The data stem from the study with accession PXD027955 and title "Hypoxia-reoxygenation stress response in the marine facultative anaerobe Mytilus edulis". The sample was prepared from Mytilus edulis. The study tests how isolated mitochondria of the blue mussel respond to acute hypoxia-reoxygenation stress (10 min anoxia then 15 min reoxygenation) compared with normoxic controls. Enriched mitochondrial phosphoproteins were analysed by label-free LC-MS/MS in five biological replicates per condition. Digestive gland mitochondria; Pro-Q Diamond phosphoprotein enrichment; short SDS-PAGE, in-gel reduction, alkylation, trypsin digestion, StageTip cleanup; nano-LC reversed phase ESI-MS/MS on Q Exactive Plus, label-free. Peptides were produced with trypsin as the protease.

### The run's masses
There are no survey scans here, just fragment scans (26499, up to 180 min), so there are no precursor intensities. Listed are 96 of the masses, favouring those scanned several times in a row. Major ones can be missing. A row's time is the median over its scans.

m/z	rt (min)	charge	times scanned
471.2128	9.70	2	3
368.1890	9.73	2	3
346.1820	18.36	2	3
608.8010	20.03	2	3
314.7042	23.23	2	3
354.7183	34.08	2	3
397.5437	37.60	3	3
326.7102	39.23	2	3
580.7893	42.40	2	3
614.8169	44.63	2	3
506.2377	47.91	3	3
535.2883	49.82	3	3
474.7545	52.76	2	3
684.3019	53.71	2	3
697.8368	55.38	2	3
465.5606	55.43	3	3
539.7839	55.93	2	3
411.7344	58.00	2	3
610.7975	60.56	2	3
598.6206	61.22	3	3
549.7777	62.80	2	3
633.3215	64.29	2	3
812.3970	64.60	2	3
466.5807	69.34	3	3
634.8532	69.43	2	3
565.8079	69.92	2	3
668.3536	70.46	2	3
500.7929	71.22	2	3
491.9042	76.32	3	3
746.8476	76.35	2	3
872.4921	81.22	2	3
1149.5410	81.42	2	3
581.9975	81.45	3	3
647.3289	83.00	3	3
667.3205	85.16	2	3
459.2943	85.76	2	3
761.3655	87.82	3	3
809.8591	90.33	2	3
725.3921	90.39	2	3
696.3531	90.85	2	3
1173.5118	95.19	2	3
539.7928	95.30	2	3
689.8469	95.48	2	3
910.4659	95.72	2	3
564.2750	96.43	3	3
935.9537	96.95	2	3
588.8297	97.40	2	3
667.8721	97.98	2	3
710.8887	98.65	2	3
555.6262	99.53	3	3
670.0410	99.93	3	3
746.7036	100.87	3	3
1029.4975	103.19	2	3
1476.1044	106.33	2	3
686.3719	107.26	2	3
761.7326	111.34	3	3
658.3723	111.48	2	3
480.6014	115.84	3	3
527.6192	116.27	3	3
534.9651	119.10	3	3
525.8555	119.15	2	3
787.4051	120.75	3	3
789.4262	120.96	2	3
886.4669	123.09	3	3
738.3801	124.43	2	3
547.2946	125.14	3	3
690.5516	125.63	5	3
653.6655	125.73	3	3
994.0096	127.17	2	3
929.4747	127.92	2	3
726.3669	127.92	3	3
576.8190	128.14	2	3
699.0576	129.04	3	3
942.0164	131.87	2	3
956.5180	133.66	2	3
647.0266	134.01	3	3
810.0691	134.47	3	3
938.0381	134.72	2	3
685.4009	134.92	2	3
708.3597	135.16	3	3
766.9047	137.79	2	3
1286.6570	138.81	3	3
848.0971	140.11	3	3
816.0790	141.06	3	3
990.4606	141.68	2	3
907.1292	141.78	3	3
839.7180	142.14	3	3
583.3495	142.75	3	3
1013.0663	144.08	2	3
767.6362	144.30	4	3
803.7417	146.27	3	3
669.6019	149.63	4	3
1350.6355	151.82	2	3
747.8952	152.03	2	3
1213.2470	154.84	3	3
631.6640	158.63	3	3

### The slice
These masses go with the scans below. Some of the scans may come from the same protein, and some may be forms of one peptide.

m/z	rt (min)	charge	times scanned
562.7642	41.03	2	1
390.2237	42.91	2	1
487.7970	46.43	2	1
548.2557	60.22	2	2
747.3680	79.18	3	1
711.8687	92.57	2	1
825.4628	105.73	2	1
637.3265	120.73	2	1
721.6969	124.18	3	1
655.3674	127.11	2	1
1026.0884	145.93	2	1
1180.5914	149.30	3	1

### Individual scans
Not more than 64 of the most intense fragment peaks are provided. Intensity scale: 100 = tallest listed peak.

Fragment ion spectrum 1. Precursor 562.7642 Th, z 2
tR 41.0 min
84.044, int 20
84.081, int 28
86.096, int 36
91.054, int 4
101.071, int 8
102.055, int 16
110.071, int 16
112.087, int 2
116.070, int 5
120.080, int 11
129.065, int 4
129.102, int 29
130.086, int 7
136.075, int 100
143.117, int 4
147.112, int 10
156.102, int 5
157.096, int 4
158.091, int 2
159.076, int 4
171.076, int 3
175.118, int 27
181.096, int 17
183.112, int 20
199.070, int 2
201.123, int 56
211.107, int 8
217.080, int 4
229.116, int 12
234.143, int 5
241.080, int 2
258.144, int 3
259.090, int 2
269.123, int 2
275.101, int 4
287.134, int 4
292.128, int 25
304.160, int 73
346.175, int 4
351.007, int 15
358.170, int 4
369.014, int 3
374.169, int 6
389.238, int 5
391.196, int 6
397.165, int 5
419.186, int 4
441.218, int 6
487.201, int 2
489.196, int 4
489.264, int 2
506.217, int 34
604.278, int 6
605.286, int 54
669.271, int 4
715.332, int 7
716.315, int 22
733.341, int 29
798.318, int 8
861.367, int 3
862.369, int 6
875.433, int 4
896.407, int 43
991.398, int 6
Marked peaks: 175.118 -> y1; 304.160 -> y2; 419.186 -> y3; 506.217 -> y4; 605.286 -> y5; 733.341 -> y6; 896.407 -> y7; 229.116 -> b2; 158.091 -> y1-NH3; 287.134 -> y2-NH3; 489.196 -> y4-NH3; 715.332 -> y6-H2O; 716.315 -> y6-NH3; 358.170 -> y6-H2O(2+); 211.107 -> b2-H2O; 374.169 -> b3-H2O; 102.055 -> a1; 201.123 -> a2; 292.128 -> int YQ; 391.196 -> int VYQ; 84.044 -> immonium E-H2O; 101.071 -> immonium Q; 112.087 -> immonium R-NH3; 136.075 -> immonium Y
Sequences that fit:
1) EVYQVSDER (prob. 99%)

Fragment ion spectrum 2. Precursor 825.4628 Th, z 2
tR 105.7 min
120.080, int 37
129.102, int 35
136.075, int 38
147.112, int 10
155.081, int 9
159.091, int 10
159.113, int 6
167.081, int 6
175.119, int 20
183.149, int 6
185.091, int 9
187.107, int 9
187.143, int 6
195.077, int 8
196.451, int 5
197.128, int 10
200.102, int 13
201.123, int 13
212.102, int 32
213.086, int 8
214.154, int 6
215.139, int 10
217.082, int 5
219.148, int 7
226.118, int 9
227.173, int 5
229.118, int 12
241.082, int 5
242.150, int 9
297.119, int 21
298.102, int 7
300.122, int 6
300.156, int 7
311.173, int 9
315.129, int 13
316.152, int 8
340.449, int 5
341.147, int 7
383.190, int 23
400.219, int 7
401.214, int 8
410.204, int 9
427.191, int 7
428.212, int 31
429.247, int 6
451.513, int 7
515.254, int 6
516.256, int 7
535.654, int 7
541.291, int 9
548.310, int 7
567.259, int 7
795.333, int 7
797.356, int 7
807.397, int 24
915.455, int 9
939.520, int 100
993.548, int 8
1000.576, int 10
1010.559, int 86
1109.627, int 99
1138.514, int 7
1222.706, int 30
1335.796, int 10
Marked peaks: 175.119 -> y1; 401.214 -> y3; 515.254 -> y4; 939.520 -> y8; 1010.559 -> y9; 1109.627 -> y10; 1222.706 -> y11; 1335.796 -> y12; 200.102 -> b2; 315.129 -> b3; 428.212 -> b4; 541.291 -> b5; 297.119 -> b3-H2O; 298.102 -> b3-NH3; 410.204 -> b4-H2O; 400.219 -> a4; 187.143 -> int LT-CO; 197.128 -> int LT-H2O; 201.123 -> int DL-CO; 212.102 -> int NP; 215.139 -> int LT; 227.173 -> int LI; 229.118 -> int DL; 300.156 -> int ADL; 341.147 -> int NPE
Sequences that fit:
1) QADLIVAPLTINPER (prob. 98%)

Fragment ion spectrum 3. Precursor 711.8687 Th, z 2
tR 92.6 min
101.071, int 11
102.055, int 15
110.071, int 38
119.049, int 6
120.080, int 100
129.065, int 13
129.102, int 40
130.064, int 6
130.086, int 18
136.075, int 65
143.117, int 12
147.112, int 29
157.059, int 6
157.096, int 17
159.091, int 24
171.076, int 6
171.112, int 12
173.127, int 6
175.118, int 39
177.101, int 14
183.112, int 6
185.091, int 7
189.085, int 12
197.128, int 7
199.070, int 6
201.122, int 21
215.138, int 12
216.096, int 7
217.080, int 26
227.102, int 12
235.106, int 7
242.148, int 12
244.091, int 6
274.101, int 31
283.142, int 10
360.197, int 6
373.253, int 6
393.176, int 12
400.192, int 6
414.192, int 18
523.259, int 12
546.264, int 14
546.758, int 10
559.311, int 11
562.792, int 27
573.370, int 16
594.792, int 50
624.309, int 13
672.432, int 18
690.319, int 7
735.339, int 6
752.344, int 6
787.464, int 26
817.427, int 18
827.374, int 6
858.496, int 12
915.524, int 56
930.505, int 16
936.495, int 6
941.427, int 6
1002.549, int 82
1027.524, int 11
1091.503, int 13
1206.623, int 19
Marked peaks: 175.118 -> y1; 373.253 -> y3; 573.370 -> y5; 672.432 -> y6; 787.464 -> y7; 858.496 -> y8; 915.524 -> y9; 1002.549 -> y10; 1206.623 -> y12; 217.080 -> b2; 274.101 -> b3; 199.070 -> b2-H2O; 189.085 -> a2; 216.096 -> int SGA; 244.091 -> int GAD; 120.080 -> immonium F
Sequences that fit:
1) TDGFSGADVSIVVR (prob. 90%)

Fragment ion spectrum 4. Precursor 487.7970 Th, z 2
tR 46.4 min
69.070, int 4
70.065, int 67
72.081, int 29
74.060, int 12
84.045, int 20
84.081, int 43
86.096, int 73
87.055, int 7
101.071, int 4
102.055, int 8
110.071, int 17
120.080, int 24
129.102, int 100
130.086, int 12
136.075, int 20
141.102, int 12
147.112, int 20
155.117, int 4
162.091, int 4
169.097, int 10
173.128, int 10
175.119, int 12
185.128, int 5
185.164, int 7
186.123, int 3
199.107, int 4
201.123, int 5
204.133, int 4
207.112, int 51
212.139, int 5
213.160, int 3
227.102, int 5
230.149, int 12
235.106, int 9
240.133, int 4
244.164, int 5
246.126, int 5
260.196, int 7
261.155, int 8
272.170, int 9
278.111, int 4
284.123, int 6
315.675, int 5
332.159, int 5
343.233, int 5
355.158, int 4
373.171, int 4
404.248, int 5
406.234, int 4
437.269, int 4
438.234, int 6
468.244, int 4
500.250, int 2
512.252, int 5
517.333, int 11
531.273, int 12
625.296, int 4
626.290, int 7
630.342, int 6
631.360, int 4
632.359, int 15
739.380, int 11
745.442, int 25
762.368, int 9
Marked peaks: 147.112 -> y1; 260.196 -> y2; 404.248 -> y4; 517.333 -> y5; 632.359 -> y6; 745.442 -> y7; 437.269 -> y8(2+); 230.149 -> b2; 343.233 -> b3; 129.102 -> y1-H2O; 130.086 -> y1-NH3; 212.139 -> b2-H2O; 406.234 -> b8-NH3(2+); 74.060 -> a1; 373.171 -> int DIGS; 84.081 -> immonium K-NH3; 86.096 -> immonium L/I
Sequences that fit:
1) TKIDIGSIK (prob. 99%)

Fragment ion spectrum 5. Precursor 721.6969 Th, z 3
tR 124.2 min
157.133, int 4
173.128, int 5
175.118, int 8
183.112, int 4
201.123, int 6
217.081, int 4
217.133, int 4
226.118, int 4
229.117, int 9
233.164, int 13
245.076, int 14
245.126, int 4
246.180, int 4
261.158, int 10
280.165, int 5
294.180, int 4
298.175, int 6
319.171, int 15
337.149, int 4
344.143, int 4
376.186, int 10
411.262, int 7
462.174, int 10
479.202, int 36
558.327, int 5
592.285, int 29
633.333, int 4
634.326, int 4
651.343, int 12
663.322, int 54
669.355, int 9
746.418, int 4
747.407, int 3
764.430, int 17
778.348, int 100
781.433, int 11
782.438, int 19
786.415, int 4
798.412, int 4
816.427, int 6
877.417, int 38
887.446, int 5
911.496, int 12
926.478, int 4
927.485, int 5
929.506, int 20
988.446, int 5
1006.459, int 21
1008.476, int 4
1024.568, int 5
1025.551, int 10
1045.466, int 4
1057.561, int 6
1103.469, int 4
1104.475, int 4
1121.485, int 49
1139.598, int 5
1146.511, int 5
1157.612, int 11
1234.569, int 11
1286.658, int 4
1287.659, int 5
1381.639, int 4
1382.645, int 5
Marked peaks: 175.118 -> y1; 319.171 -> y3; 479.202 -> y4; 592.285 -> y5; 663.322 -> y6; 778.348 -> y7; 877.417 -> y8; 1006.459 -> y9; 1121.485 -> y10; 1234.569 -> y11; 1381.639 -> y12; 669.355 -> b6; 782.438 -> b7; 929.506 -> b8; 1157.612 -> b10; 1286.658 -> b11; 245.126 -> y2-NH3; 462.174 -> y4-NH3; 988.446 -> y9-H2O; 1103.469 -> y10-H2O; 887.446 -> y16-H2O(2+); 226.118 -> b4-H2O(2+); 651.343 -> b6-H2O; 764.430 -> b7-H2O; 911.496 -> b8-H2O; 1139.598 -> b10-H2O; 173.128 -> int SI-CO; 183.112 -> int SI-H2O; 201.123 -> int SI; 217.081 -> int DE-CO; 229.117 -> int ID; 233.164 -> int IF-CO; 245.076 -> int DE; 261.158 -> int IF; 280.165 -> int PSI-H2O; 298.175 -> int PSI; 344.143 -> int DEV; 376.186 -> int FID; 411.262 -> int PSII; 558.327 -> int PSIIF; 1104.475 -> y10-H2O M+1; 1287.659 -> b11 M+1; 1382.645 -> y12 M+1
Sequences that fit:
1) ENKPSIIFIDEVDALC(+57.02)GSR (prob. 99%)

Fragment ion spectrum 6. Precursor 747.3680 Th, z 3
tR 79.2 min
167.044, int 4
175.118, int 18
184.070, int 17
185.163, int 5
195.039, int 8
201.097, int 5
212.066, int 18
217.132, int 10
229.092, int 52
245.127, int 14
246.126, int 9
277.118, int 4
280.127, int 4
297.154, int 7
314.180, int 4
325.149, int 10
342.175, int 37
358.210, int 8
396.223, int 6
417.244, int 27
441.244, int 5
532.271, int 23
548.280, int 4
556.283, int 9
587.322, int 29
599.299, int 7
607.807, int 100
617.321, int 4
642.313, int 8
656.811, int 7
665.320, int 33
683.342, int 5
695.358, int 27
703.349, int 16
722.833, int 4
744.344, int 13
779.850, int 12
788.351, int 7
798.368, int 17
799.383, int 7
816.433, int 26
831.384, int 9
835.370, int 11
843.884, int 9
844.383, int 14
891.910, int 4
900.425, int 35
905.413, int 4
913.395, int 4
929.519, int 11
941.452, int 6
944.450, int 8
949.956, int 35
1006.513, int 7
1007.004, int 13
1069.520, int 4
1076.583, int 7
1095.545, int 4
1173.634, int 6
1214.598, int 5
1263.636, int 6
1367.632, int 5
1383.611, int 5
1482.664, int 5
Marked peaks: no assignments
Sequences that fit: no peptide assigned

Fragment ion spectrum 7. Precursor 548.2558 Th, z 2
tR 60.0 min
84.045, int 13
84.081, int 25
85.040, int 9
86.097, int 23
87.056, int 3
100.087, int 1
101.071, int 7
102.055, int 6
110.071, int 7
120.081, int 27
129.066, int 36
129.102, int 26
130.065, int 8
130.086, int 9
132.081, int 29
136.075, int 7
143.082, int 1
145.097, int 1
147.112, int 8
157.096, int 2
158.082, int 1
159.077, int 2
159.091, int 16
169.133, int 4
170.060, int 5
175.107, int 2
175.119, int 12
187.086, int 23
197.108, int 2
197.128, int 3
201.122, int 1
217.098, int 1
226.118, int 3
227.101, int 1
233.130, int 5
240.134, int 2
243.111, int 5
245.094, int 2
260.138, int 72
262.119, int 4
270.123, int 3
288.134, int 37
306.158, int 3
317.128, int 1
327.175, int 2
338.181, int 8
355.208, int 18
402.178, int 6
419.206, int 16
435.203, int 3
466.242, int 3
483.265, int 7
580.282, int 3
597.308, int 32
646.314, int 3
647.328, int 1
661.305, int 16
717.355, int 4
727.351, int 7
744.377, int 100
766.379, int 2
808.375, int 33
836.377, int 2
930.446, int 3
Marked peaks: 175.119 -> y1; 419.206 -> y3; 661.305 -> y5; 808.375 -> y6; 288.134 -> b2; 435.203 -> b3; 355.208 -> y3-CH4SO; 402.178 -> y3-NH3; 483.265 -> y4-CH4SO; 597.308 -> y5-CH4SO; 744.377 -> y6-CH4SO; 270.123 -> b2-H2O; 260.138 -> a2; 84.045 -> immonium Q-NH3; 87.056 -> immonium N; 101.071 -> immonium Q; 120.081 -> immonium F; 159.091 -> immonium W
Sequences that fit:
1) TWFNQPM(+15.99)R (prob. 98%)

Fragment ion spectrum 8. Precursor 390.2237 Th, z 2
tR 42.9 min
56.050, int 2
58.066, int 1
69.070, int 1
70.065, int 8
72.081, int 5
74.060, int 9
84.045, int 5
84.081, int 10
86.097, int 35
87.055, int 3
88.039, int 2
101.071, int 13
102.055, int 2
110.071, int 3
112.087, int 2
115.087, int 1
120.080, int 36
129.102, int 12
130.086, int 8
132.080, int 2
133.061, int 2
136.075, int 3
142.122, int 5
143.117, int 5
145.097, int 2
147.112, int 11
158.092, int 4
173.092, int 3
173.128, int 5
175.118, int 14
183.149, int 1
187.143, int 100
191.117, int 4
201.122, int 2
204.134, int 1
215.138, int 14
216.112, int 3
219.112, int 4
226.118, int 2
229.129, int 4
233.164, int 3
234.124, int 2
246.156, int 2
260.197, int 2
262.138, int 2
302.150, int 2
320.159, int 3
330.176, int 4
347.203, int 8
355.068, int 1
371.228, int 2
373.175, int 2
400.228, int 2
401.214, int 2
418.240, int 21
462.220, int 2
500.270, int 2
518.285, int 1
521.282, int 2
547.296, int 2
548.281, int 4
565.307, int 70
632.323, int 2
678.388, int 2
Marked peaks: 175.118 -> y1; 246.156 -> y2; 347.203 -> y3; 418.240 -> y4; 565.307 -> y5; 678.388 -> y6; 215.138 -> b2; 158.092 -> y1-NH3; 229.129 -> y2-NH3; 330.176 -> y3-NH3; 400.228 -> y4-H2O; 401.214 -> y4-NH3; 547.296 -> y5-H2O; 548.281 -> y5-NH3; 74.060 -> a1; 187.143 -> a2; 145.097 -> int AT-CO; 173.092 -> int AT; 191.117 -> int FA-CO; 219.112 -> int FA; 302.150 -> int FAT-H2O; 320.159 -> int FAT; 86.097 -> immonium L/I; 112.087 -> immonium R-NH3; 120.080 -> immonium F
Sequences that fit:
1) TLFATAR (prob. 99%)

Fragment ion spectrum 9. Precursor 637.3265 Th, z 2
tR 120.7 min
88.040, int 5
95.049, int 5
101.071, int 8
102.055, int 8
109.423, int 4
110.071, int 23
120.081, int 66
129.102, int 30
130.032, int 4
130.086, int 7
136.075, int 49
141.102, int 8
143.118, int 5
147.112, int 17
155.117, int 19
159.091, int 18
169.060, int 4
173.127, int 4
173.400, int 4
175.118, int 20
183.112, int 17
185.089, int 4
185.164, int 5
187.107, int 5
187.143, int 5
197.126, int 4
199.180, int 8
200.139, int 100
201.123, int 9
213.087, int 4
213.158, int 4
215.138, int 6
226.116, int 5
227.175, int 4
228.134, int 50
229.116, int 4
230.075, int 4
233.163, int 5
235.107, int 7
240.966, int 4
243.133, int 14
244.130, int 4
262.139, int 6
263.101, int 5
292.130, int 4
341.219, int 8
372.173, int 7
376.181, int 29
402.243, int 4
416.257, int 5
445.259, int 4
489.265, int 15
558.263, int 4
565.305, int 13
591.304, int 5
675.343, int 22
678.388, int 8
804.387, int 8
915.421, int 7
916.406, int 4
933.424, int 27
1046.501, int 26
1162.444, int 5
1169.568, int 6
Marked peaks: 147.112 -> y1; 262.139 -> y2; 376.181 -> y3; 489.265 -> y4; 675.343 -> y5; 804.387 -> y6; 933.424 -> y7; 1046.501 -> y8; 228.134 -> b2; 341.219 -> b3; 129.102 -> y1-H2O; 130.086 -> y1-NH3; 244.130 -> y2-H2O; 915.421 -> y7-H2O; 916.406 -> y7-NH3; 200.139 -> a2; 199.180 -> int LI-CO; 215.138 -> int IE-CO; 227.175 -> int LI; 230.075 -> int ND; 243.133 -> int IE; 372.173 -> int IEE; 88.040 -> immonium D; 102.055 -> immonium E; 159.091 -> immonium W
Sequences that fit:
1) NLIEEWINDK (prob. 99%)

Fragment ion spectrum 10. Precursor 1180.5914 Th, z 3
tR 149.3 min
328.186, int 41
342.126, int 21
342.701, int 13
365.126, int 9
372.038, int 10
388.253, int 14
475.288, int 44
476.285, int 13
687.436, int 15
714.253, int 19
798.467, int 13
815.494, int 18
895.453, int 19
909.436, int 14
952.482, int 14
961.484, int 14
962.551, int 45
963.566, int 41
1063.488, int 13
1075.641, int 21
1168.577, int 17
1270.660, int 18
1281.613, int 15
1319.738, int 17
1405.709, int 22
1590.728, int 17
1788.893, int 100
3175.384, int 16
Marked peaks: no assignments
Sequences that fit: no peptide assigned

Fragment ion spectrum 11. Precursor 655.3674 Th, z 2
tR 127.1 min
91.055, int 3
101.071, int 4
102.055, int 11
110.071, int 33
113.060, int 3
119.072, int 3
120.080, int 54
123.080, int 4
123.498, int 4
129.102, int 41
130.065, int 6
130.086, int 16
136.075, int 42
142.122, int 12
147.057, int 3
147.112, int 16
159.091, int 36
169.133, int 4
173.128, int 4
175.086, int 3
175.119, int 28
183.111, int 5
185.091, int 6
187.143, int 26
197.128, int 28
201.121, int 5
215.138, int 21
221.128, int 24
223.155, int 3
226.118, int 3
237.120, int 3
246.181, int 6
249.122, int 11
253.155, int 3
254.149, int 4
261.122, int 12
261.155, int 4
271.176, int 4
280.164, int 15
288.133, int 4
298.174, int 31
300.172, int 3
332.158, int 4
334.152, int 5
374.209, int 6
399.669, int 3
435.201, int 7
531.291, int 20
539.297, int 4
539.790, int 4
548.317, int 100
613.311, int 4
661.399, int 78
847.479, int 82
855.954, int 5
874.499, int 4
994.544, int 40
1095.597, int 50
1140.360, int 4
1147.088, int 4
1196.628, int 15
Marked peaks: 175.119 -> y1; 548.317 -> y4; 661.399 -> y5; 847.479 -> y6; 994.544 -> y7; 1095.597 -> y8; 215.138 -> b2; 271.176 -> y2-NH3; 531.291 -> y4-NH3; 539.297 -> y8-H2O(2+); 539.790 -> y8-NH3(2+); 197.128 -> b2-H2O; 298.174 -> b3-H2O; 187.143 -> a2; 221.128 -> int TF-CO; 249.122 -> int TF; 261.122 -> int PY; 300.172 -> int WL; 334.152 -> int FW; 435.201 -> int TFW; 120.080 -> immonium F; 136.075 -> immonium Y; 159.091 -> immonium W
Sequences that fit:
1) ITTFWLPYIR (prob. 99%)

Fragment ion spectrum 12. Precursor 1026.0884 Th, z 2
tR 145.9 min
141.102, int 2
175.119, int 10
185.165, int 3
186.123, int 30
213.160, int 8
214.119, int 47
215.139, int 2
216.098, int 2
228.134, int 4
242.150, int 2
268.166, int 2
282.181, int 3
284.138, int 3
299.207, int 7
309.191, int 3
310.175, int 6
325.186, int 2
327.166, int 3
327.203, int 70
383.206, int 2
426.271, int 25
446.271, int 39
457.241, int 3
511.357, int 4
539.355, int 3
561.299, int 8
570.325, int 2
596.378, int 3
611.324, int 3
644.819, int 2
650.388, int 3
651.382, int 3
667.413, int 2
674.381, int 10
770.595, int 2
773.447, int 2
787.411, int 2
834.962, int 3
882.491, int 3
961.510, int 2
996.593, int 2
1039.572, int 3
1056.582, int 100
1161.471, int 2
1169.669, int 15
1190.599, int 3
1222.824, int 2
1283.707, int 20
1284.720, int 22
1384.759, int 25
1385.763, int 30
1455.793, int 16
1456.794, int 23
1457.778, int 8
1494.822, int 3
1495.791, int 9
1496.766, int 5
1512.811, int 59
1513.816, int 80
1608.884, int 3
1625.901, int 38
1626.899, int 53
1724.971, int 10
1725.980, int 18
Marked peaks: 175.119 -> y1; 446.271 -> y4; 561.299 -> y5; 674.381 -> y6; 773.447 -> y7; 1056.582 -> y9; 1169.669 -> y10; 1283.707 -> y11; 1384.759 -> y12; 1455.793 -> y13; 1512.811 -> y14; 1625.901 -> y15; 1724.971 -> y16; 214.119 -> b2; 327.203 -> b3; 426.271 -> b4; 539.355 -> b5; 596.378 -> b6; 667.413 -> b7; 1495.791 -> y14-NH3; 1608.884 -> y15-NH3; 309.191 -> b3-H2O; 310.175 -> b3-NH3; 650.388 -> b7-NH3; 186.123 -> a2; 299.207 -> a3; 511.357 -> a5; 185.165 -> int VL-CO; 213.160 -> int VL; 216.098 -> int TN; 228.134 -> int NI; 242.150 -> int LGA; 284.138 -> int PW; 325.186 -> int NIP; 383.206 -> int PWV; 1284.720 -> y11 M+1; 1385.763 -> y12 M+1; 1456.794 -> y13 M+1; 1513.816 -> y14 M+1; 1626.899 -> y15 M+1; 1725.980 -> y16 M+1
Sequences that fit:
1) NVLVLGATNIPWVLDSAIR (prob. 99%)

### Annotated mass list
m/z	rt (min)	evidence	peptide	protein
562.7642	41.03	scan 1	EVYQVSDER	Large ribosomal subunit protein eL6 (A0A8S3U1X6)
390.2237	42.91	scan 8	TLFATAR	Protein BUD31 homolog (A0A8S3UZL6)
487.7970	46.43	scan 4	TKIDIGSIK	Large ribosomal subunit protein eL6 (A0A8S3U1X6)
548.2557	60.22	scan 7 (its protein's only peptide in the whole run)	TWFNQPM(+15.99)R	60S ribosomal protein L13 (A0A8S3TGU8) (rests on one peptide)
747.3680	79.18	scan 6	unknown	-
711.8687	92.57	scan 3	TDGFSGADVSIVVR	Protein BUD31 homolog (A0A8S3UZL6)
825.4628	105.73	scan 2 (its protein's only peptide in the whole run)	QADLIVAPLTINPER	Glutamate [NMDA] receptor subunit 1 (A0A8S3S720) (rests on one peptide)
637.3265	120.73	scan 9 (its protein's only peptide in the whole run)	NLIEEWINDK	alkaline phosphatase (A0A8S3UCU8) (rests on one peptide)
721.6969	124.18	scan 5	ENKPSIIFIDEVDALC(+57.02)GSR	Protein BUD31 homolog (A0A8S3UZL6)
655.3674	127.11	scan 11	ITTFWLPYIR	RHOT1 (A0A8S3QMG6)
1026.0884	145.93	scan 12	NVLVLGATNIPWVLDSAIR	Protein BUD31 homolog (A0A8S3UZL6)
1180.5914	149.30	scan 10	unknown	-

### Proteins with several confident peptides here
- Scans 1 and 4: 2 peptides of Large ribosomal subunit protein eL6 (MEDL_52327, A0A8S3U1X6). These scans cover residues 118-126 and 157-165 of its 210 residues.
- Scans 3, 5, 8 and 12: 4 peptides of Protein BUD31 homolog (MEDL_59786, A0A8S3UZL6). These scans cover residues 215-240, 268-286 and 330-343 of its 441 residues.